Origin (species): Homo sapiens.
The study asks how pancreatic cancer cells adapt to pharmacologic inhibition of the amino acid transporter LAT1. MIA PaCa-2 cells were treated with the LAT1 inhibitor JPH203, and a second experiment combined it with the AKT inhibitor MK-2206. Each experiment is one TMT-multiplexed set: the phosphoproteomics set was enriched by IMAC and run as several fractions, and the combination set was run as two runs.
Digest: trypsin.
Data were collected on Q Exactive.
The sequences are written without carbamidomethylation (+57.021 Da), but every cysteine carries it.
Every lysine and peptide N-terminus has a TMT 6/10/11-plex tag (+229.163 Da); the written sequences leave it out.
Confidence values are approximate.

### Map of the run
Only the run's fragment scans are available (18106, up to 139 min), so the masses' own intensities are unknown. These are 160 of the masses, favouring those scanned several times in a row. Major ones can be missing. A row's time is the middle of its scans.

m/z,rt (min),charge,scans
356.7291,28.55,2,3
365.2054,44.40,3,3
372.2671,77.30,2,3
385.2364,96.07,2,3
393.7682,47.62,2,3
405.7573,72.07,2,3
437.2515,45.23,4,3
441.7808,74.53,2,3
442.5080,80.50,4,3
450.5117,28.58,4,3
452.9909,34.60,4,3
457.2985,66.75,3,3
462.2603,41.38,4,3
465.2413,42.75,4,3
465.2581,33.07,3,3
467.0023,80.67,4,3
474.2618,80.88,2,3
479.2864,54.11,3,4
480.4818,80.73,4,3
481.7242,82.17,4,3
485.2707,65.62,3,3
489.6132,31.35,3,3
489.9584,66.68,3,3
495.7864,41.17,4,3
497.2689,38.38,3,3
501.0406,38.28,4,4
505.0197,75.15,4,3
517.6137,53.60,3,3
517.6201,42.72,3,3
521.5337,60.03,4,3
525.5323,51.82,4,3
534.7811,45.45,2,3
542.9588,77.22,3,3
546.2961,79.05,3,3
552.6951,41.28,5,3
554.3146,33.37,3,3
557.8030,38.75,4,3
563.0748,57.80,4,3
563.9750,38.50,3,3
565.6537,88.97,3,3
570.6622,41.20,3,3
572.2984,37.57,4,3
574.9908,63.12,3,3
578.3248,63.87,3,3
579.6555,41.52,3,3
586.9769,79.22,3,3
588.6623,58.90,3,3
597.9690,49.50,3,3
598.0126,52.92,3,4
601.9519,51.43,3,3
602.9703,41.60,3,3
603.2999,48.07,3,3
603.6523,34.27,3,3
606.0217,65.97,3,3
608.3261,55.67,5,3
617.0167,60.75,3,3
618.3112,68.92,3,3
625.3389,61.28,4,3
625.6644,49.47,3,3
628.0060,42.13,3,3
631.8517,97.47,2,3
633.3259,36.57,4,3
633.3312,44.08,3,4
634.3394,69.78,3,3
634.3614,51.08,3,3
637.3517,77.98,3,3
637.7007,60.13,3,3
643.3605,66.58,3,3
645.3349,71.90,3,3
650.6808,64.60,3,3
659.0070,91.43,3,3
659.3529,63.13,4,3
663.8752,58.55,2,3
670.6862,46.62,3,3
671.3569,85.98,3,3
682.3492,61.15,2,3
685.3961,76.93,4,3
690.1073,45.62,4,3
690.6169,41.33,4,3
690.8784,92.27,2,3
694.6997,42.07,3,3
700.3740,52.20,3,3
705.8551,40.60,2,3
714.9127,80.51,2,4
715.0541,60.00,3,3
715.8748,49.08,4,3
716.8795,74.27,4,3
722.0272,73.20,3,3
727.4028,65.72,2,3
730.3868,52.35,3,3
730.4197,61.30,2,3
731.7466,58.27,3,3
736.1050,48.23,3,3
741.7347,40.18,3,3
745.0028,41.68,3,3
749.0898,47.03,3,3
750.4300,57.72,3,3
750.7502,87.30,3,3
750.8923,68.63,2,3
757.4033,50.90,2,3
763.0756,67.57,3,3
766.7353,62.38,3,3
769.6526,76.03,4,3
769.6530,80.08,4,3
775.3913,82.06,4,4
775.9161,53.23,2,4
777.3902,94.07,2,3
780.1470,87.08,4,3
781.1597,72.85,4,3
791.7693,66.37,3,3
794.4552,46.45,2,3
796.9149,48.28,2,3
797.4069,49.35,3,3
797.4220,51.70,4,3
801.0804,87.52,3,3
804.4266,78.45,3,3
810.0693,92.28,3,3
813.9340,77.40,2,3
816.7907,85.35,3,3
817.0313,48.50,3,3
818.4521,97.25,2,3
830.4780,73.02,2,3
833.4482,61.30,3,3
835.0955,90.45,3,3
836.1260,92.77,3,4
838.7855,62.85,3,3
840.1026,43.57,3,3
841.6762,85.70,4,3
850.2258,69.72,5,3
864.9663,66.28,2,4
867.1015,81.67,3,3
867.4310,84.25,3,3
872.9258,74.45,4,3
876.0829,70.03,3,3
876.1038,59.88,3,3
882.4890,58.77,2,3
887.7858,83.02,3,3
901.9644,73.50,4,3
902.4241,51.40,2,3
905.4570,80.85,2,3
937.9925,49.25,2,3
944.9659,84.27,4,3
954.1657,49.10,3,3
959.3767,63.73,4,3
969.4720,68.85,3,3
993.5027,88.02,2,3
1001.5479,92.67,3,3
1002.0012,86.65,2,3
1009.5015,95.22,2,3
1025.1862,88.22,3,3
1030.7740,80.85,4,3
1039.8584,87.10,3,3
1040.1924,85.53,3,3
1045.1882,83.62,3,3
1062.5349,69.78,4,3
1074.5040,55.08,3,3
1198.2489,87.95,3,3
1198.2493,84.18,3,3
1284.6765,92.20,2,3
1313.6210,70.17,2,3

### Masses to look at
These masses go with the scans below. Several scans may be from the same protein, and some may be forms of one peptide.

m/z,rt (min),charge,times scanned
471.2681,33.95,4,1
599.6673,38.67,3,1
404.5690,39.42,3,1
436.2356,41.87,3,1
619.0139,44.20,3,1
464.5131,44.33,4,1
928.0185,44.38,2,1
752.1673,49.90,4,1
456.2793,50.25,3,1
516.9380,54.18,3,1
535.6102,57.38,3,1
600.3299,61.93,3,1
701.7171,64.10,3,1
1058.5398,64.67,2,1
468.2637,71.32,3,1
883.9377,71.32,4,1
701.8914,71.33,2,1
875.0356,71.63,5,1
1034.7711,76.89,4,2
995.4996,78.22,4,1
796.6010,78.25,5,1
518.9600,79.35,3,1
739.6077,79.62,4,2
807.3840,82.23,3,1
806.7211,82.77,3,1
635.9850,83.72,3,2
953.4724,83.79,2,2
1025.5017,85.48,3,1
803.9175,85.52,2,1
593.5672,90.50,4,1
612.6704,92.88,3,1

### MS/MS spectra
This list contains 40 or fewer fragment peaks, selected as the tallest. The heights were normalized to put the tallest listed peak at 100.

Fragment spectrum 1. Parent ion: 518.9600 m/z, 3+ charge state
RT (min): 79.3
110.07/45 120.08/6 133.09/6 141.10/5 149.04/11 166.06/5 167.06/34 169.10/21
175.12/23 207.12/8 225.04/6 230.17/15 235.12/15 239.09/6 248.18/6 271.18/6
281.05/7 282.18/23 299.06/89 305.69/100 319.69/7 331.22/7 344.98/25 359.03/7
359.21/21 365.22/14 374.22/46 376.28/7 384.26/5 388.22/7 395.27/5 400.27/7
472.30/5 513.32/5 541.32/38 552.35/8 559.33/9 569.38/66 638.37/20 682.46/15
Fragment annotation:
175.12  y1 +R
569.38  y5
682.46  y6 +L
359.21  b1 +E
472.30  b2 +L
271.18  y2-NH3
384.26  y3-NH3
552.35  y5-NH3
541.32  b3-H3PO4
638.37  b4-H3PO4
388.22  b5-H3PO4²⁺
331.22  a1
282.18  int LPA
395.27  int LPAL
110.07  immonium H
230.17  tag ion
Top hit: ELS(+79.97)PHLPALIR
Certainty: high
From: Ski oncogene (SKI, P12755)

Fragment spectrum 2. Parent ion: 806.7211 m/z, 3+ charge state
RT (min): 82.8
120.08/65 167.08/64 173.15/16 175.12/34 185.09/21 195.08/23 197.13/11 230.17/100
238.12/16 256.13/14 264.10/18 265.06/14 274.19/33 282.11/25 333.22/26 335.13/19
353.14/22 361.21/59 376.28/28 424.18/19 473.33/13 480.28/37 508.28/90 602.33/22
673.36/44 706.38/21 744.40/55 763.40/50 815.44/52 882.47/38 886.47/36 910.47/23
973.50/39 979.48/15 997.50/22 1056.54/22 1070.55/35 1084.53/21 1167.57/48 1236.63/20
Fragment annotation:
175.12  y1 +R
274.19  y2 +V
602.33  y5 +AQE
673.36  y6 +A
744.40  y7 +A
815.44  y8 +A
886.47  y9 +A
973.50  y10 +S
1070.55  y11 +P
361.21  b1 +M
508.28  b2 +F
706.38  b4 +PT
763.40  b5 +G
910.47  b6 +F
997.50  b7 +S
1084.53  b8 +S
1236.63  y13-H3PO4
979.48  b7-H2O
333.22  a1
480.28  a2
882.47  a6
1056.54  a8
167.08  int SP-H2O
185.09  int SP
238.12  int PTG-H2O
256.13  int PTG
265.06  int PS(+79.97)
120.08  immonium F
230.17  tag ion
Top hit: MFPTGFSSPS(+79.97)PSAAAAAQEVR
Certainty: fairly high
From: a variant or close relative of Cullin-4B (CUL4B, Q13620)

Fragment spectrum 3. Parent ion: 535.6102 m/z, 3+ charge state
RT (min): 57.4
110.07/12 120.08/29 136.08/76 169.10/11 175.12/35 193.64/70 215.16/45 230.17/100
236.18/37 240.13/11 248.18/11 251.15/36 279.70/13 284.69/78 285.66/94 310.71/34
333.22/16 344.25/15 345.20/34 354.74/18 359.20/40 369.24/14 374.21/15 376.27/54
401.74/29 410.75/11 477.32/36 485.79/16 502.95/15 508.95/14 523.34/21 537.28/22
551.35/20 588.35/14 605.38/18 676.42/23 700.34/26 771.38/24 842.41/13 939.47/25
Fragment annotation:
175.12  y1 +R
374.21  y3 +AQ
537.28  y4 +Y
700.34  y5 +Y
771.38  y6 +A
842.41  y7 +A
939.47  y8 +P
193.64  b1²⁺ +R
284.69  b3-H3PO4²⁺
333.22  b4-H3PO4²⁺
485.79  b7-H3PO4²⁺
502.95  precursor-H3PO4³⁺
240.13  int PAA
136.08  immonium Y
230.17  tag ion
Top hit: RLS(+79.97)PAAYYAQR
Certainty: high
From: Activating molecule in BECN1-regulated autophagy protein 1 (AMBRA1, Q9C0C7)

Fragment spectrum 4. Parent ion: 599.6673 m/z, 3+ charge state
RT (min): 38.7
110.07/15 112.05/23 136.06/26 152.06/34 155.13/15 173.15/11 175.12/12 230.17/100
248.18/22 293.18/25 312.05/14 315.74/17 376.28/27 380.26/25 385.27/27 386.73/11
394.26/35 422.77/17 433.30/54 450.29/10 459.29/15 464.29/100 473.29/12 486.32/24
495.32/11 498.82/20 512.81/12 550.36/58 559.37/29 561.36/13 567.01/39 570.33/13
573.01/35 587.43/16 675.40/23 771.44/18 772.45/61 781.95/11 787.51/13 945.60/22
Fragment annotation:
376.28  y1 +K
433.30  y2 +G
561.36  y3 +Q
675.40  y4 +N
772.45  y5 +P
386.73  y5²⁺
587.43  b1 +K
787.51  b3 +AE
394.26  b3²⁺
422.77  b4²⁺ +G
464.29  b5-H3PO4²⁺
512.81  b6-H3PO4²⁺
567.01  precursor-H3PO4³⁺
230.17  tag ion
Top hit: KAEGT(+79.97)PNQGK
Certainty: high
From: Ribosome-binding protein 1 (RRBP1, Q9P2E9)

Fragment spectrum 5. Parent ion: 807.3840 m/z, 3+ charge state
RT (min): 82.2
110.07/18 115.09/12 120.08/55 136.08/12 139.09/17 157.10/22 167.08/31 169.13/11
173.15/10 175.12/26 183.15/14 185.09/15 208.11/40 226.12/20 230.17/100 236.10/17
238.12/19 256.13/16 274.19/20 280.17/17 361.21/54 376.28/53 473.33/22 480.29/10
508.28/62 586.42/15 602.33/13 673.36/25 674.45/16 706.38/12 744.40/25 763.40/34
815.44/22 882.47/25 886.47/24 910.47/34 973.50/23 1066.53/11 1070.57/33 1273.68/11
Fragment annotation:
175.12  y1 +R
274.19  y2 +V
602.33  y5 +AQE
673.36  y6 +A
744.40  y7 +A
815.44  y8 +A
886.47  y9 +A
973.50  y10 +S
1070.57  y11 +P
361.21  b1 +M
508.28  b2 +F
706.38  b4 +PT
763.40  b5 +G
910.47  b6 +F
1066.53  b8-H3PO4
480.29  a2
882.47  a6
157.10  int PS-CO
167.08  int PS-H2O
185.09  int PS
238.12  int PTG-H2O
256.13  int PTG
120.08  immonium F
230.17  tag ion
Top hit: MFPTGFSS(+79.97)PSPSAAAAAQEVR selected as M+2
Certainty: low
Other possibilities: MFPTGFSSPS(+79.97)PSAAAAAQEVR selected as M+2, very low; MFPTGFS(+79.97)SPSPSAAAAAQEVR selected as M+2, very low
The doubt is over which residue is modified.
From: a variant or close relative of Cullin-4B (CUL4B, Q13620)

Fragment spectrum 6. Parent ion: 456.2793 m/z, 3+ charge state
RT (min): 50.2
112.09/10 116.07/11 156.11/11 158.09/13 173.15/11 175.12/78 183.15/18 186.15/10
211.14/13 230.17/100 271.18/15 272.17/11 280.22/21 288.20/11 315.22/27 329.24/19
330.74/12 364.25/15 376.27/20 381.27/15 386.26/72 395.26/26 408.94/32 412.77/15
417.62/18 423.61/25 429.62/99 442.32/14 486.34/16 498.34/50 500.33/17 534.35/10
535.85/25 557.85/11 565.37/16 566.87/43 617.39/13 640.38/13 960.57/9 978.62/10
Fragment annotation:
175.12  y1 +R
288.20  y2 +L
498.34  y4 +PI
158.09  y1-NH3
271.18  y2-NH3
386.26  b3-H3PO4²⁺
112.09  immonium R-NH3
230.17  tag ion
Top hit: KTT(+79.97)PILR
Certainty: fairly high
Other possibilities: KT(+79.97)TPILR, very low
The doubt is over which residue is modified.
From: Condensin complex subunit 1 (NCAPD2, Q15021)

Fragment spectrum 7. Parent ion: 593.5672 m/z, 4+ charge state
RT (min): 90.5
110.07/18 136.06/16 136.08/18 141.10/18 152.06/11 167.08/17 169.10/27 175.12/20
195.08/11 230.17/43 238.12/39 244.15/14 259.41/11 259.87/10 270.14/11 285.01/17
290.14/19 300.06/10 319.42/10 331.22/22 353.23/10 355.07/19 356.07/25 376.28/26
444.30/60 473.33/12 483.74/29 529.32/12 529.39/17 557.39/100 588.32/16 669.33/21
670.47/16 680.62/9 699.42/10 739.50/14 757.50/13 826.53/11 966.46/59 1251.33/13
Fragment annotation:
175.12  y1 +R
290.14  y2 +D
669.33  y5 +HLE
966.46  y8 +PAE
483.74  y8²⁺
331.22  b1 +T
444.30  b2 +L
557.39  b3 +L
670.47  b4 +I
757.50  b5 +S
739.50  b5-H2O
826.53  b6-H2O
529.39  a3
141.10  int PA-CO
169.10  int PA
110.07  immonium H
230.17  tag ion
Top hit: TLLISSLS(+79.97)PALPAEHLEDR
Certainty: fairly high
Other possibilities: TLLISS(+79.97)LSPALPAEHLEDR, very low
The doubt is over which residue is modified.
From: Putative RNA-binding protein 15B (RBM15B, Q8NDT2)

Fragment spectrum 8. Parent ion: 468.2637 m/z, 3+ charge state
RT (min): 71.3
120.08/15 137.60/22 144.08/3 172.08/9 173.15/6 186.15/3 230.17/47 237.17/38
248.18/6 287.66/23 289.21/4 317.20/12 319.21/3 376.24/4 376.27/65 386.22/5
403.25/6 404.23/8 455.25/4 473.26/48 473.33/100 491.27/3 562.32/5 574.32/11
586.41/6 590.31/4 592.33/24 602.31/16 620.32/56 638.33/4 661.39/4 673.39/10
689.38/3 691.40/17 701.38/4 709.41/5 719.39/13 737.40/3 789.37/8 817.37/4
Fragment annotation:
376.27  y1 +K
473.33  y2 +P
237.17  y2²⁺
586.41  y3 +L
317.20  b1 +S
404.23  b2 +S
817.37  b5 +S(+79.97)FV
491.27  y6-H2O²⁺
386.22  b2-H2O
473.26  b3-H3PO4
620.32  b4-H3PO4
719.39  b5-H3PO4
289.21  a1
376.24  a2
789.37  a5
120.08  immonium F
230.17  tag ion
Top hit: SSS(+79.97)FVLPK
Certainty: fairly high
From: Ras and Rab interactor 2 (RIN2, Q8WYP3)

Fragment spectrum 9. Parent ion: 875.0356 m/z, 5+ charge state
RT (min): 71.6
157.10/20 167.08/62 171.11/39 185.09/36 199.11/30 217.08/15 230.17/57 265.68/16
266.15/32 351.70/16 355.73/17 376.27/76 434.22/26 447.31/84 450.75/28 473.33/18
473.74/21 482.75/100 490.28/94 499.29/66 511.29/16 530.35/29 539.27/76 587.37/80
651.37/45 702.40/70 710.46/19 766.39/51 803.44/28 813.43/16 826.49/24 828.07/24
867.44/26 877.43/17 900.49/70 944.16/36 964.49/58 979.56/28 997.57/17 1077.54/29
Fragment annotation:
376.27  y1 +K
447.31  y2 +A
651.37  y4 +GM(+15.99)
766.39  y5 +N(+0.98)
867.44  y6 +T
434.22  y6²⁺
964.49  y7 +P
482.75  y7²⁺
1077.54  b7
539.27  b7²⁺
511.29  b9³⁺ +PK
530.35  y3-CH4SO
587.37  y4-CH4SO
702.40  y5-CH4SO
803.44  y6-CH4SO
900.49  y7-CH4SO
450.75  y7-CH4SO²⁺
473.74  y7-H2O²⁺
710.46  b4-H3PO4
355.73  b4-H3PO4²⁺
979.56  b7-H3PO4
490.28  b7-H3PO4²⁺
157.10  int SP-CO
167.08  int SP-H2O
171.11  int PT-CO
185.09  int SP
199.11  int PT
217.08  int TN(+0.98)
230.17  tag ion
Top hit: RRVS(+79.97)GPDPKPGSNCSPAQSVLS(+79.97)EVPSVPTN(+0.98)GM(+15.99)AK
Certainty: fairly high
From: Ubiquitin-like modifier-activating enzyme 1 (UBA1, P22314)

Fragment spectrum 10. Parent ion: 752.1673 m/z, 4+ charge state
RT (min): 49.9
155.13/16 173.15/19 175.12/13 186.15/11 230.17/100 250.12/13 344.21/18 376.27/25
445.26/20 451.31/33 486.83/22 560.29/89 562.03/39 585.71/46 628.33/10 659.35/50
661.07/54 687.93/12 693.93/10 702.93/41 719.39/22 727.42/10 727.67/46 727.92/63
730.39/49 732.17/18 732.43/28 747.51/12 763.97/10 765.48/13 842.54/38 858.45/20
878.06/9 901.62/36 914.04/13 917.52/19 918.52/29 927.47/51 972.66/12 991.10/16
Fragment annotation:
376.27  y1 +K
901.62  y4 +PAK
451.31  y4²⁺
972.66  y5 +A
486.83  y5²⁺
842.54  y9²⁺
562.03  y9³⁺
878.06  y10²⁺ +A
585.71  y10³⁺
991.10  y12²⁺ +PE
661.07  y12³⁺
344.21  b1 +N
445.26  b2 +T
560.29  b3 +D
659.35  b4 +V
730.39  b5 +A
858.45  b6 +Q
927.47  b7-H3PO4
727.67  precursor-H3PO4⁴⁺
230.17  tag ion
727.92  precursor-H3PO4⁴⁺ iso1
Top hit: NTDVAQS(+79.97)PEAPKQEAPAKK
Certainty: high
From: Ribosome-binding protein 1 (RRBP1, Q9P2E9)

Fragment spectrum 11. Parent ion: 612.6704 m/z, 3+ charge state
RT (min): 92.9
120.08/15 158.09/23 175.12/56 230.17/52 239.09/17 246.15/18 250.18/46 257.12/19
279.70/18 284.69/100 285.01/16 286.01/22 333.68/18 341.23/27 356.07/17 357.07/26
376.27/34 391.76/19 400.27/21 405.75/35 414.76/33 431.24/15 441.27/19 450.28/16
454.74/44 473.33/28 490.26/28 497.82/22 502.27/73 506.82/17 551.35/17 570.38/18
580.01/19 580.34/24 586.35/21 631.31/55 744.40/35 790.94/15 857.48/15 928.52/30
Fragment annotation:
175.12  y1 +R
246.15  y2 +A
431.24  y4 +GQ
502.27  y5 +A
631.31  y6 +E
744.40  y7 +L
857.48  y8 +L
928.52  y9 +A
250.18  b2²⁺ +IR
333.68  b3²⁺ +S(+79.97)
454.74  b5²⁺ +IE
490.26  b6²⁺ +A
158.09  y1-NH3
284.69  b3-H3PO4²⁺
341.23  b4-H3PO4²⁺
405.75  b5-H3PO4²⁺
441.27  b6-H3PO4²⁺
497.82  b7-H3PO4²⁺
580.01  precursor-H3PO4³⁺
257.12  int AGQ
230.17  tag ion
580.34  precursor-H3PO4³⁺ iso1
Top hit: IRS(+79.97)IEALLEAGQAR
Certainty: high
From: Ribosome-binding protein 1 (RRBP1, Q9P2E9)

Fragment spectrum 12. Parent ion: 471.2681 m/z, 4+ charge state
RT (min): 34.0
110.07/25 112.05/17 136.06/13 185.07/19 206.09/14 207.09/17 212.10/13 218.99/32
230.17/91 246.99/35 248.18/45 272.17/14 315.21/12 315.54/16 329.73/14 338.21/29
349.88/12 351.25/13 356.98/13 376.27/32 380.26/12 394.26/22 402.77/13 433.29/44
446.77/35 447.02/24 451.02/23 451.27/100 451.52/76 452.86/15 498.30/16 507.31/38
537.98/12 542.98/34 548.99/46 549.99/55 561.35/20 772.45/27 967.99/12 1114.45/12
Fragment annotation:
376.27  y1 +K
433.29  y2 +G
561.35  y3 +Q
772.45  y5 +PN
329.73  b2²⁺ +KA
394.26  b3²⁺ +E
315.21  b4³⁺ +R
446.77  precursor-H3PO4⁴⁺
230.17  tag ion
447.02  precursor-H3PO4⁴⁺ iso1
Top hit: KAERS(+79.97)PNQGK
Certainty: high
From: Ribosome-binding protein 1 (RRBP1, Q9P2E9)

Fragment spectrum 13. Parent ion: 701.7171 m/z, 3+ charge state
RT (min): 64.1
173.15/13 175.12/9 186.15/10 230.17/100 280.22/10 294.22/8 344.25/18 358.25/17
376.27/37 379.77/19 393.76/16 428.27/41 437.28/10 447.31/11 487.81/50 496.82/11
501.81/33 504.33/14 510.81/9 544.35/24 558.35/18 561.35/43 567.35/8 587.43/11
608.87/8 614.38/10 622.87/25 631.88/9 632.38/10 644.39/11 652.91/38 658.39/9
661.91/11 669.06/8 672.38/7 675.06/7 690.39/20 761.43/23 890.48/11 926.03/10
Fragment annotation:
376.27  y1 +K
447.31  y2 +A
504.33  y3 +G
561.35  y4 +G
690.39  y5 +E
761.43  y6 +A
890.48  y7 +E
587.43  b1 +K
294.22  b1²⁺
358.25  b2²⁺ +Q
393.76  b3²⁺ +A
672.38  y5-H2O
428.27  b4-H3PO4²⁺
501.81  b5-H3PO4²⁺
558.35  b6-H3PO4²⁺
622.87  b7-H3PO4²⁺
658.39  b8-H3PO4²⁺
669.06  precursor-H3PO4³⁺
230.17  tag ion
Top hit: KQAS(+79.97)FLEAEGGAK
Certainty: high
From: Ras and Rab interactor 2 (RIN2, Q8WYP3)

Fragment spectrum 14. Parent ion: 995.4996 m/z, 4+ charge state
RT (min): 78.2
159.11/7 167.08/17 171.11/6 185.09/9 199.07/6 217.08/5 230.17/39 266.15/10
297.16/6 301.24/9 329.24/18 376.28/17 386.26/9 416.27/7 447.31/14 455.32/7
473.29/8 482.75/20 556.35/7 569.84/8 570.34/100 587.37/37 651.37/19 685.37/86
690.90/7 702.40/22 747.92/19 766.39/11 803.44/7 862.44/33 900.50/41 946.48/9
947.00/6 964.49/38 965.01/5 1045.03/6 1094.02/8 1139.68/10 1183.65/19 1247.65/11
Compared with scan 9, this peptide measures about 392.17 Da lighter. Shared peaks include that scan's y1, y2, y4, y5, y7 and y7²⁺. Moved by the same mass: scan 9's b7 to 685.37 (b5 here).
Fragment annotation:
376.28  y1 +K
447.31  y2 +A
651.37  y4 +GM(+15.99)
766.39  y5 +N(+0.98)
964.49  y7 +PT
482.75  y7²⁺
1247.65  y10 +PSV
329.24  b1 +V
416.27  b2 +S
473.29  b3 +G
570.34  b4 +P
685.37  b5 +D
1139.68  b7 +PK
690.90  b10²⁺ +PGS
747.92  b11²⁺ +N
587.37  y4-CH4SO
702.40  y5-CH4SO
803.44  y6-CH4SO
900.50  y7-CH4SO
946.48  y7-H2O
1183.65  y10-CH4SO
862.44  b13-H3PO4²⁺
1094.02  b17-H2O²⁺
301.24  a1
167.08  int PS-H2O
185.09  int PS
199.07  int SE-H2O
217.08  int SE
297.16  int PAQ
455.32  int PK
230.17  tag ion
Top hit: VSGPDPKPGSNCS(+79.97)PAQSVLSEVPSVPTN(+0.98)GM(+15.99)AK
Certainty: fairly high
From: Ubiquitin-like modifier-activating enzyme 1 (UBA1, P22314)

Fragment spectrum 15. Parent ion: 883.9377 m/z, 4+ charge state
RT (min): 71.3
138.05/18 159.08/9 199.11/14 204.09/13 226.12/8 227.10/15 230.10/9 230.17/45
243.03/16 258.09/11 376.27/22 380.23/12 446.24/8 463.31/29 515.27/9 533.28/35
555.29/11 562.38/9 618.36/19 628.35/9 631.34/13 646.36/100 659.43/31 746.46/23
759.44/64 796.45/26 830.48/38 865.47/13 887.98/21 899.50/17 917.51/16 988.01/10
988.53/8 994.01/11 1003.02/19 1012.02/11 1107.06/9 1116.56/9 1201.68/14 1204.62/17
Fragment annotation:
376.27  y1 +K
463.31  y2 +S
562.38  y3 +V
659.43  y4 +P
746.46  y5 +S
1201.68  y9
796.45  y12²⁺ +PHR
446.24  b2 +DT
533.28  b3 +S
646.36  b4 +L
759.44  b5 +L
830.48  b6 +A
917.51  b7 +S
1204.62  b10 +ATD
1003.02  y16-H3PO4²⁺
515.27  b3-H2O
628.35  b4-H2O
899.50  b7-H2O
618.36  a4
159.08  int AS
199.11  int PE-CO
226.12  int PQ
227.10  int PE
230.10  int PC-CO
258.09  int PC
230.17  tag ion
Top hit: DTSLLASATDPEPCSS(+79.97)PHRPQMVSPVSK
Certainty: medium
Other possibilities: DTSLLASATDPEPCS(+79.97)SPHRPQMVSPVSK, very low
The doubt is over which residue is modified.
From: Protein TMED8 (TMED8, Q6PL24)

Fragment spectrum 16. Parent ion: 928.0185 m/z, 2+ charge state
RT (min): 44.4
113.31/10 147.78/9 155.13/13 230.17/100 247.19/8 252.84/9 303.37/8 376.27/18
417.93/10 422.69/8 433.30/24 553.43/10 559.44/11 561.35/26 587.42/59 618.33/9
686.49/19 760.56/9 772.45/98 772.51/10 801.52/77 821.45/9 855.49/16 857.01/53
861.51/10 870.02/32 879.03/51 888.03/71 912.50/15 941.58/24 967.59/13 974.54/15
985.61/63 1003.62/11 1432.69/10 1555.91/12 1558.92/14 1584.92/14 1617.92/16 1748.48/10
Fragment annotation:
376.27  y1 +K
433.30  y2 +G
561.35  y3 +Q
772.45  y5 +PN
587.42  b1 +K
686.49  b2 +V
801.52  b3 +D
855.49  y6-H3PO4
985.61  b5-H3PO4
559.44  a1
879.03  precursor-H3PO4²⁺
230.17  tag ion
Top hit: KVDTT(+79.97)PNQGK
Certainty: high
From: Ribosome-binding protein 1 (RRBP1, Q9P2E9)

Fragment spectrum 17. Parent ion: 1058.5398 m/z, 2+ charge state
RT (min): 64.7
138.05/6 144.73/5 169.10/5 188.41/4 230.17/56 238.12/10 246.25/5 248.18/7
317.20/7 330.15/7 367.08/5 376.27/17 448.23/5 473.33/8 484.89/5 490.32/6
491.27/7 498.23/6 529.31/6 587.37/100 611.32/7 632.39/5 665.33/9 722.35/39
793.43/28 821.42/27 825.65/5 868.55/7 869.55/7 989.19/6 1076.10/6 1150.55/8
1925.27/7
Fragment annotation:
376.27  y1 +K
490.32  y2 +N
587.37  y3 +P
868.55  y6 +PAI
317.20  b1 +S
491.27  b3 +SS
665.33  b5 +SS
722.35  b6 +G
821.42  b7 +V
1150.55  b10-H3PO4
793.43  a7
169.10  int PA
230.17  tag ion
869.55  y6 iso1
Top hit: SSSSSGVPYS(+79.97)PAIPNK
Certainty: fairly high
From: Exocyst complex component 7 (EXOC7, Q9UPT5)

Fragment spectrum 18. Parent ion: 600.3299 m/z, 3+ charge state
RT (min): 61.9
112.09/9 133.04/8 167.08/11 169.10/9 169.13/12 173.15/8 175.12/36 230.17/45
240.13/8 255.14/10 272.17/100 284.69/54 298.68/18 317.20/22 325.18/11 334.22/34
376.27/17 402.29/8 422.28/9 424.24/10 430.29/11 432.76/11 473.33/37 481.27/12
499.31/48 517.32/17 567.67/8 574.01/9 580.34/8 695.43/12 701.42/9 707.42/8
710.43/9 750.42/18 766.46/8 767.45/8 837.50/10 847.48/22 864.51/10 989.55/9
Fragment annotation:
175.12  y1 +R
272.17  y2 +P
767.45  y6
864.51  y7 +P
432.76  y7²⁺
317.20  b1 +S
430.29  b2 +L
255.14  y2-NH3
750.42  y6-NH3
847.48  y7-NH3
424.24  y7-NH3²⁺
989.55  y9-NH3
499.31  b3-H3PO4
695.43  b5-H3PO4
766.46  b6-H3PO4
837.50  b7-H3PO4
402.29  a2
567.67  precursor-H3PO4³⁺
169.10  int AP
240.13  int AAP
112.09  immonium R-NH3
230.17  tag ion
Top hit: SLS(+79.97)PVAAPPLREPR
Certainty: high
From: Putative RNA-binding protein 15B (RBM15B, Q8NDT2)

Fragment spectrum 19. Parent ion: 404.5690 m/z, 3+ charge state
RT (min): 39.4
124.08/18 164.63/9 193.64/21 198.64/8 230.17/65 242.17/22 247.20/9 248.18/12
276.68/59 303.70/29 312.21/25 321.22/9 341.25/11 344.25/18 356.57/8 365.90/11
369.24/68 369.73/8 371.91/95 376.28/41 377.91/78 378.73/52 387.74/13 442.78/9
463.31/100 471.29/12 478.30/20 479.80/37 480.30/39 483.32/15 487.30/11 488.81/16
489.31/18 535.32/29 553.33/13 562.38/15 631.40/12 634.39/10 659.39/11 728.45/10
Fragment annotation: none made
Top hit: unidentified

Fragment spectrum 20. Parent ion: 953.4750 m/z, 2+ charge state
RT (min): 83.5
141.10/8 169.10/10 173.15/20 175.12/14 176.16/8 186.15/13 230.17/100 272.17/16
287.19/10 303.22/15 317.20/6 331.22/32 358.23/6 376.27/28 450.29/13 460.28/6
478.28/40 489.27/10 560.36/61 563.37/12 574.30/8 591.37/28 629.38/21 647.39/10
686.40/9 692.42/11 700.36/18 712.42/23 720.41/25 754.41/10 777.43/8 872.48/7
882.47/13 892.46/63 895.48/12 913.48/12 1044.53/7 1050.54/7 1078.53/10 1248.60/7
Fragment annotation:
376.27  y1 +K
560.36  y3 +PS
331.22  b1 +T
478.28  b2 +F
591.37  b3 +L
720.41  b4 +E
777.43  b5 +G
892.46  b6 +D
1078.53  b7 +W
629.38  y4-H3PO4
460.28  b2-H2O
1248.60  b9-H3PO4
303.22  a1
450.29  a2
563.37  a3
692.42  a4
1050.54  a7
230.17  tag ion
Top hit: TFLEGDWTS(+79.97)PSK
Certainty: medium
Other possibilities: TFLEGDWT(+79.97)SPSK, very low
The doubt is over which residue is modified.
From: Putative RNA-binding protein 15B (RBM15B, Q8NDT2)

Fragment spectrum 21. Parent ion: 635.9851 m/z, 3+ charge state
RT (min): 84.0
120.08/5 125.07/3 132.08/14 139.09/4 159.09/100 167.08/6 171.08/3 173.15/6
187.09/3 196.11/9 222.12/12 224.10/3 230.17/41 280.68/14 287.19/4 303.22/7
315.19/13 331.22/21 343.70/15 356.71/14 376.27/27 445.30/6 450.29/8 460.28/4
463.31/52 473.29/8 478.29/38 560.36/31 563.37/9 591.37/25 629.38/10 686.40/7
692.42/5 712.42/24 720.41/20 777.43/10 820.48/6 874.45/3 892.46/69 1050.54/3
Fragment annotation:
376.27  y1 +K
463.31  y2 +S
560.36  y3 +P
280.68  y3²⁺
331.22  b1 +T
478.29  b2 +F
591.37  b3 +L
720.41  b4 +E
777.43  b5 +G
892.46  b6 +D
445.30  y2-H2O
629.38  y4-H3PO4
315.19  y4-H3PO4²⁺
460.28  b2-H2O
874.45  b6-H2O
303.22  a1
450.29  a2
563.37  a3
692.42  a4
120.08  immonium F
159.09  immonium W
230.17  tag ion
Top hit: TFLEGDWTS(+79.97)PSK
Certainty: high
From: Putative RNA-binding protein 15B (RBM15B, Q8NDT2)

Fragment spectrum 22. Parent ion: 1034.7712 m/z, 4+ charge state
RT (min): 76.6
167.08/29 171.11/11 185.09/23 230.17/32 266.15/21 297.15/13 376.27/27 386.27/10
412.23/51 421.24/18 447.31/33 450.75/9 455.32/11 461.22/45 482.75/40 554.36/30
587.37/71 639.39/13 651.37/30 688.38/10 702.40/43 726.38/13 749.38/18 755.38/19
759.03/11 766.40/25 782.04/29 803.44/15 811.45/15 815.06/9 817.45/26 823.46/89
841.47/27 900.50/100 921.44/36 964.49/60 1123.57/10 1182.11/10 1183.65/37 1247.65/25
Fragment annotation:
376.27  y1 +K
447.31  y2 +A
651.37  y4 +GM(+15.99)
766.40  y5 +N(+0.98)
964.49  y7 +PT
482.75  y7²⁺
1247.65  y10 +PSV
386.27  b1 +R
841.47  b6
421.24  b6²⁺
587.37  y4-CH4SO
702.40  y5-CH4SO
803.44  y6-CH4SO
900.50  y7-CH4SO
450.75  y7-CH4SO²⁺
1183.65  y10-CH4SO
554.36  b3-H2O
823.46  b6-H2O
412.23  b6-H2O²⁺
639.39  b8-H2O²⁺
817.45  b12-NH3²⁺
1182.11  b19-NH3²⁺
167.08  int SP-H2O
185.09  int SP
297.15  int PAQ
455.32  int PK
230.17  tag ion
Top hit: RVSGPDPKPGSNCSPAQSVLS(+79.97)EVPSVPTN(+0.98)GM(+15.99)AK selected as M+1
Certainty: fairly high
From: Ubiquitin-like modifier-activating enzyme 1 (UBA1, P22314)

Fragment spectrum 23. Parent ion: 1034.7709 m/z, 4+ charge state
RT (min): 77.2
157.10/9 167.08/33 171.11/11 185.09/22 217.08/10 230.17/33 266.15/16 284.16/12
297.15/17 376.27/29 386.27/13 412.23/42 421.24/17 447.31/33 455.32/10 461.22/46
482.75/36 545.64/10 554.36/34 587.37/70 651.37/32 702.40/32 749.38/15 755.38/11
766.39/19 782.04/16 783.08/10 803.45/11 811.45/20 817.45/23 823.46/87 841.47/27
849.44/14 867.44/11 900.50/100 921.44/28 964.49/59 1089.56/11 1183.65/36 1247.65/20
Fragment annotation:
376.27  y1 +K
447.31  y2 +A
651.37  y4 +GM(+15.99)
766.39  y5 +N(+0.98)
867.44  y6 +T
964.49  y7 +P
482.75  y7²⁺
1247.65  y10 +PSV
386.27  b1 +R
841.47  b6
421.24  b6²⁺
587.37  y4-CH4SO
702.40  y5-CH4SO
803.45  y6-CH4SO
900.50  y7-CH4SO
1183.65  y10-CH4SO
554.36  b3-H2O
823.46  b6-H2O
412.23  b6-H2O²⁺
817.45  b12-NH3²⁺
157.10  int PS-CO
167.08  int PS-H2O
185.09  int PS
217.08  int SE
266.15  int VPS-H2O
284.16  int VPS
297.15  int PAQ
455.32  int PK
230.17  tag ion
Top hit: RVSGPDPKPGSNCS(+79.97)PAQSVLSEVPSVPTN(+0.98)GM(+15.99)AK selected as M+1
Certainty: fairly high
From: Ubiquitin-like modifier-activating enzyme 1 (UBA1, P22314)

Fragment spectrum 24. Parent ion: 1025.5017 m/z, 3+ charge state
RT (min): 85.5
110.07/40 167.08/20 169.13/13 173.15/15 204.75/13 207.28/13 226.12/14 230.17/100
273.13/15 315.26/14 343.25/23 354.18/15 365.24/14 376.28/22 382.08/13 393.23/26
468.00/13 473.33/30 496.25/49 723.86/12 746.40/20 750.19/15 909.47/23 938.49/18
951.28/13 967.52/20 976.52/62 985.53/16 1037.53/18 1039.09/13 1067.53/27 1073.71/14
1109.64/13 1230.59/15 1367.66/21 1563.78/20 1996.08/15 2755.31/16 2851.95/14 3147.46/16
Fragment annotation:
496.25  y4
938.49  y8
1067.53  y9 +E
1230.59  y10 +Y
1367.66  y11 +H
1563.78  y13 +PV
393.23  b1 +Y
746.40  b4 +PQQ
909.47  b5 +Y
1037.53  b6 +Q
365.24  a1
354.18  int PQQ
110.07  immonium H
230.17  tag ion
Top hit: YPQQYQPS(+79.97)PLPVHYELLTDGYTR
Certainty: fairly high
From: Putative RNA-binding protein 15B (RBM15B, Q8NDT2)

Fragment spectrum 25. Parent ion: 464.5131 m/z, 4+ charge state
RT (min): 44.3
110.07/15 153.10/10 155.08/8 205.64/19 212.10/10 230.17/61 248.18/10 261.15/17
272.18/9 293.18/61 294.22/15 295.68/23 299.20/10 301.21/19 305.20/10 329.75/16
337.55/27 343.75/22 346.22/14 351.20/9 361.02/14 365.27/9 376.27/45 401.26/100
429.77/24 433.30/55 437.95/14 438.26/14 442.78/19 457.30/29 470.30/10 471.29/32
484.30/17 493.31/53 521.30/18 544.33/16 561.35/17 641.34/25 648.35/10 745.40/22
The same neutral mass as scan 16, at another charge and at about the same time. A modification may sit on another residue here, which would move the fragments between the two sites. Recurring here: that scan's y1, y2 and y3.
Fragment annotation:
376.27  y1 +K
433.30  y2 +G
561.35  y3 +Q
294.22  b1²⁺ +K
343.75  b2²⁺ +V
401.26  b3²⁺ +D
544.33  y3-NH3
442.78  b4-H3PO4²⁺
493.31  b5-H3PO4²⁺
230.17  tag ion
Top hit: KVDT(+79.97)TPNQGK
Certainty: medium
Other possibilities: KVDTT(+79.97)PNQGK, very low
The doubt is over which residue is modified.
From: Ribosome-binding protein 1 (RRBP1, Q9P2E9)

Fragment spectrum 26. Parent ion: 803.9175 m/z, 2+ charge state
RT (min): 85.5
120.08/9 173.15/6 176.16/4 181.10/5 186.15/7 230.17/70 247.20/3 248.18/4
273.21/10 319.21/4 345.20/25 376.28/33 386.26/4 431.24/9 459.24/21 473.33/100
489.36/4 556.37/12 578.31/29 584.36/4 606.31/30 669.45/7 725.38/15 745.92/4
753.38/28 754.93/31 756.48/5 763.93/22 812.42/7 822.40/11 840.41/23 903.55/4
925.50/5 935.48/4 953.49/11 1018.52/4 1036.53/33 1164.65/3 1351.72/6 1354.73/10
Fragment annotation:
376.28  y1 +K
473.33  y2 +P
345.20  b1 +D
459.24  b2 +N
606.31  b3 +F
753.38  b4 +F
840.41  b5 +S
953.49  b6 +L
556.37  y3-H3PO4
669.45  y4-H3PO4
756.48  y5-H3PO4
903.55  y6-H3PO4
1164.65  y8-H3PO4
822.40  b5-H2O
935.48  b6-H2O
1036.53  b7-H3PO4
431.24  a2
578.31  a3
725.38  a4
812.42  a5
925.50  a6
754.93  precursor-H3PO4²⁺
120.08  immonium F
230.17  tag ion
Top hit: DNFFSLT(+79.97)PK
Certainty: high
From: Shugoshin 2 (SGO2, Q562F6)

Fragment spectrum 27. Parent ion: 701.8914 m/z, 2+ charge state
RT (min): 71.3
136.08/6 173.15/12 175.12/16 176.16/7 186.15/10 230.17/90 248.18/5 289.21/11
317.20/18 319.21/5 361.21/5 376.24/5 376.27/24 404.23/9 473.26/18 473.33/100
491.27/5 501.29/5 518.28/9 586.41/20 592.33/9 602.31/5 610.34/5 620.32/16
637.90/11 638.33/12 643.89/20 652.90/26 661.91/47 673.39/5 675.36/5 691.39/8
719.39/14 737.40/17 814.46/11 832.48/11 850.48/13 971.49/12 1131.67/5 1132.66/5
The same neutral mass as scan 8, in a different charge state and at about the same time. The peaks in common include scan 8's b1, b2, y1, y2 and y3.
Fragment annotation:
376.27  y1 +K
473.33  y2 +P
586.41  y3 +L
317.20  b1 +S
404.23  b2 +S
491.27  y6-H2O²⁺
473.26  b3-H3PO4
620.32  b4-H3PO4
719.39  b5-H3PO4
832.48  b6-H3PO4
289.21  a1
376.24  a2
652.90  precursor-H3PO4²⁺
230.17  tag ion
Top hit: SSS(+79.97)FVLPK
Certainty: high
From: Ras and Rab interactor 2 (RIN2, Q8WYP3)

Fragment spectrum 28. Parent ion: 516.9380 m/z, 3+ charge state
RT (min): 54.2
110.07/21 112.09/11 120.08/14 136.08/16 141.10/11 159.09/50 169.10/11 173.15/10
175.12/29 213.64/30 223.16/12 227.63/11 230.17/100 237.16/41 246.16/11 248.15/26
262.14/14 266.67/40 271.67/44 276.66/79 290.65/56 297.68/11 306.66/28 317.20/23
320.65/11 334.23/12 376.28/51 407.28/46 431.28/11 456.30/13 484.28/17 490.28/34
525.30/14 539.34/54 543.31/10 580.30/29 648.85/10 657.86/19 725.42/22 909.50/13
Fragment annotation:
376.28  y1 +K
539.34  y2 +Y
725.42  y3 +W
909.50  y5 +PS
317.20  b1 +S
237.16  b2²⁺ +R
320.65  b3²⁺ +S(+79.97)
271.67  b3-H3PO4²⁺
484.28  precursor-H3PO4³⁺
112.09  immonium R-NH3
136.08  immonium Y
159.09  immonium W
230.17  tag ion
Top hit: SRS(+79.97)PSWYK
Certainty: high
From: Serine/threonine-protein kinase VRK2 (VRK2, Q86Y07)

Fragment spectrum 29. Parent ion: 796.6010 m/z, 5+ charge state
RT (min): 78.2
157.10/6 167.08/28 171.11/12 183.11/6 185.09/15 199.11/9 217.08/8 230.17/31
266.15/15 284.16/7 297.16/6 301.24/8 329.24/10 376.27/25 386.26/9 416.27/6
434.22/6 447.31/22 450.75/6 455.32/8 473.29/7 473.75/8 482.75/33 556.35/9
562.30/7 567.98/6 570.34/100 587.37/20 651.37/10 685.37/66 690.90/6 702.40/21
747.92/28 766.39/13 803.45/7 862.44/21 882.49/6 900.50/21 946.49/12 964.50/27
The same neutral mass as scan 14, in a different charge state and at about the same time. Shared peaks include scan 14's b10²⁺, b11²⁺, y1, y2, y4, y5, y7 and y7²⁺.
Fragment annotation:
376.27  y1 +K
447.31  y2 +A
651.37  y4 +GM(+15.99)
766.39  y5 +N(+0.98)
434.22  y6²⁺ +T
964.50  y7 +P
482.75  y7²⁺
329.24  b1 +V
416.27  b2 +S
473.29  b3 +G
570.34  b4 +P
685.37  b5 +D
690.90  b10²⁺
747.92  b11²⁺ +N
587.37  y4-CH4SO
702.40  y5-CH4SO
803.45  y6-CH4SO
900.50  y7-CH4SO
946.49  y7-H2O
450.75  y7-CH4SO²⁺
473.75  y7-H2O²⁺
862.44  b13-H3PO4²⁺
301.24  a1
157.10  int PS-CO
167.08  int PS-H2O
171.11  int PT-CO
185.09  int PS
199.11  int PT
217.08  int SE
266.15  int VPS-H2O
284.16  int VPS
297.16  int PAQ
455.32  int PK
230.17  tag ion
Top hit: VSGPDPKPGSNCS(+79.97)PAQSVLSEVPSVPTN(+0.98)GM(+15.99)AK
Certainty: fairly high
From: Ubiquitin-like modifier-activating enzyme 1 (UBA1, P22314)

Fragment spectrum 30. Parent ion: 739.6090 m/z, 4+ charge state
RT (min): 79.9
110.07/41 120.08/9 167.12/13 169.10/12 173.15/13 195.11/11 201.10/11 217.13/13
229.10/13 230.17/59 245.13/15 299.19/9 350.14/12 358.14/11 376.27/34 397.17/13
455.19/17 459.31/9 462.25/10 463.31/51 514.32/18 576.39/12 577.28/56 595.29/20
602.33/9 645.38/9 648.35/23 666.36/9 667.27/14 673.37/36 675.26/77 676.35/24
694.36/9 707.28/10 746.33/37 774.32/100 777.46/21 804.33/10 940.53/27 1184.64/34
Fragment annotation:
376.27  y1 +K
463.31  y2 +S
576.39  y3 +I
777.46  y5 +SN
940.53  y6 +Y
1184.64  y8 +PF
397.17  b1 +S(+79.97)
675.26  b3 +YD
774.32  b4 +V
462.25  b2-H3PO4
577.28  b3-H3PO4
676.35  b4-H3PO4
746.33  a4
167.12  int PP-CO
195.11  int PP
201.10  int PM-CO
217.13  int PF-CO
229.10  int PM
245.13  int PF
350.14  int PDH
358.14  int PME
455.19  int PPME
667.27  int PPMEPD
707.28  int PMEPDH
110.07  immonium H
120.08  immonium F
230.17  tag ion
Top hit: S(+79.97)YDVPPPPMEPDHPFYSNISK
Certainty: high
From: Phosphoglycerate mutase 1 (PGAM1, P18669) (or a close relative)

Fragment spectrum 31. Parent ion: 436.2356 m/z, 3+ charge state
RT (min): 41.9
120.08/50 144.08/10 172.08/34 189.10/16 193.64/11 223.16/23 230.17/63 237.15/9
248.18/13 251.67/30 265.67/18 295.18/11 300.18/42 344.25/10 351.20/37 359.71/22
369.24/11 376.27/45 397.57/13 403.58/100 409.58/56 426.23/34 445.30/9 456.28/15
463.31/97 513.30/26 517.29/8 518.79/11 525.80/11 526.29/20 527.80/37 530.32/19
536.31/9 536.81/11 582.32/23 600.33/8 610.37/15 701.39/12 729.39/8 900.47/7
Fragment annotation:
376.27  y1 +K
463.31  y2 +S
610.37  y3 +F
193.64  b1²⁺ +R
237.15  b2²⁺ +S
530.32  b3 +G
265.67  b3²⁺
445.30  y2-H2O
456.28  b2-NH3
513.30  b3-NH3
300.18  b4-H3PO4²⁺
403.58  precursor-H3PO4³⁺
120.08  immonium F
230.17  tag ion
Top hit: RSGS(+79.97)FSK
Certainty: high
From: Isoform J of Kinesin light chain 1 (KLC1, Q07866-4) (or a close relative)

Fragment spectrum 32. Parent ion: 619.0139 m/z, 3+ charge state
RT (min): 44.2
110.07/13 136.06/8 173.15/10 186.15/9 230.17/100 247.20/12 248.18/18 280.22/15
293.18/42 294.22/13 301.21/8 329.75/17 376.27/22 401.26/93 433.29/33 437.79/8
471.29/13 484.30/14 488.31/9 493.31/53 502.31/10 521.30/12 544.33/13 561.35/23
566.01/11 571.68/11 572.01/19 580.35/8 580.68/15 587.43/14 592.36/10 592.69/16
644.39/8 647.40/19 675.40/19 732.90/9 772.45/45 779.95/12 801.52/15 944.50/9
The same neutral mass as scan 16, at another charge and at about the same time. Shared peaks include scan 16's b1, b3, y1, y2, y3 and y5.
Fragment annotation:
376.27  y1 +K
433.29  y2 +G
561.35  y3 +Q
675.40  y4 +N
772.45  y5 +P
587.43  b1 +K
294.22  b1²⁺
801.52  b3 +VD
401.26  b3²⁺
544.33  y3-NH3
493.31  b5-H3PO4²⁺
230.17  tag ion
Top hit: KVDTT(+79.97)PNQGK
Certainty: medium
Other possibilities: KVDT(+79.97)TPNQGK, very low
The doubt is over which residue is modified.
From: Ribosome-binding protein 1 (RRBP1, Q9P2E9)

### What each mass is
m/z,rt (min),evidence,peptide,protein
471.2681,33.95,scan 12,KAERS(+79.97)PNQGK,RRBP1
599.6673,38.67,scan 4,KAEGT(+79.97)PNQGK,RRBP1
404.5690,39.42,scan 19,unknown,-
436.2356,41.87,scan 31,RSGS(+79.97)FSK,KLC1 (or a close relative)
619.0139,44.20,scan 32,KVDTT(+79.97)PNQGK (site uncertain),RRBP1
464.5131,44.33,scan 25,KVDT(+79.97)TPNQGK (site uncertain),RRBP1
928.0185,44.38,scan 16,KVDTT(+79.97)PNQGK,RRBP1
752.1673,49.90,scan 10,NTDVAQS(+79.97)PEAPKQEAPAKK,RRBP1
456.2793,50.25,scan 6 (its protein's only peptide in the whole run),KTT(+79.97)PILR (site uncertain),NCAPD2 (rests on one peptide)
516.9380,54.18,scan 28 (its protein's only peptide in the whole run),SRS(+79.97)PSWYK,VRK2 (rests on one peptide)
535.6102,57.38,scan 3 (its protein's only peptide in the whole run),RLS(+79.97)PAAYYAQR,AMBRA1 (rests on one peptide)
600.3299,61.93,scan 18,SLS(+79.97)PVAAPPLREPR,RBM15B
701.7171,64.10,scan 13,KQAS(+79.97)FLEAEGGAK,RIN2
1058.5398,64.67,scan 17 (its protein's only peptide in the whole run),SSSSSGVPYS(+79.97)PAIPNK,EXOC7 (rests on one peptide)
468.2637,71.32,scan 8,SSS(+79.97)FVLPK,RIN2
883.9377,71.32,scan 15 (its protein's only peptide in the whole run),DTSLLASATDPEPCSS(+79.97)PHRPQMVSPVSK (site uncertain),TMED8 (rests on one peptide)
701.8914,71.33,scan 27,SSS(+79.97)FVLPK,RIN2
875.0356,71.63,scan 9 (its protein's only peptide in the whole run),RRVS(+79.97)GPDPKPGSNCSPAQSVLS(+79.97)EVPSVPTN(+0.98)GM(+15.99)AK,UBA1 (rests on one peptide)
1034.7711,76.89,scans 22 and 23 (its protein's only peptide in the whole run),RVSGPDPKPGSNCS(+79.97)PAQSVLSEVPSVPTN(+0.98)GM(+15.99)AK selected as M+1,UBA1 (rests on one peptide)
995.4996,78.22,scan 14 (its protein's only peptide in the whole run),VSGPDPKPGSNCS(+79.97)PAQSVLSEVPSVPTN(+0.98)GM(+15.99)AK,UBA1 (rests on one peptide)
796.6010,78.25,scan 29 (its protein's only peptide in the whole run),VSGPDPKPGSNCS(+79.97)PAQSVLSEVPSVPTN(+0.98)GM(+15.99)AK,UBA1 (rests on one peptide)
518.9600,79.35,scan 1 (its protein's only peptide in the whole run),ELS(+79.97)PHLPALIR,SKI (rests on one peptide)
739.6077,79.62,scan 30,S(+79.97)YDVPPPPMEPDHPFYSNISK,PGAM1 (or a close relative)
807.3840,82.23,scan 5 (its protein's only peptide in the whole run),MFPTGFSS(+79.97)PSPSAAAAAQEVR selected as M+2 (site uncertain),a variant or close relative of CUL4B (rests on one peptide)
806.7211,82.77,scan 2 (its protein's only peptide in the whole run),MFPTGFSSPS(+79.97)PSAAAAAQEVR,a variant or close relative of CUL4B (rests on one peptide)
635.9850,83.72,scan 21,TFLEGDWTS(+79.97)PSK,RBM15B
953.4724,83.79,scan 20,TFLEGDWTS(+79.97)PSK (site uncertain),RBM15B
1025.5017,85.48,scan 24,YPQQYQPS(+79.97)PLPVHYELLTDGYTR,RBM15B
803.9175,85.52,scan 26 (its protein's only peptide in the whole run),DNFFSLT(+79.97)PK,SGO2 (rests on one peptide)
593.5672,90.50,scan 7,TLLISSLS(+79.97)PALPAEHLEDR (site uncertain),RBM15B
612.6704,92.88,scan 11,IRS(+79.97)IEALLEAGQAR,RRBP1

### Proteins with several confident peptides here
- Scans 4, 10, 11, 12, 16, 25 and 32: 5 peptides of Ribosome-binding protein 1 (RRBP1, Q9P2E9). These scans cover residues 221-230, 271-280, 529-538, 609-627 and 957-970 of its 1410 residues.
- Scans 7, 18, 20, 21 and 24: 4 peptides of Putative RNA-binding protein 15B (RBM15B, Q8NDT2). These scans cover residues 140-158, 265-278, 497-519 and 544-555 of its 890 residues.
- Scans 8, 13 and 27: 2 peptides of Ras and Rab interactor 2 (RIN2, Q8WYP3). These scans cover residues 363-375 and 484-491 of its 895 residues.
- Scans 9, 14, 22, 23 and 29: 3 peptides of Ubiquitin-like modifier-activating enzyme 1 (UBA1, P22314). These scans cover residues 10-43 of its 1058 residues.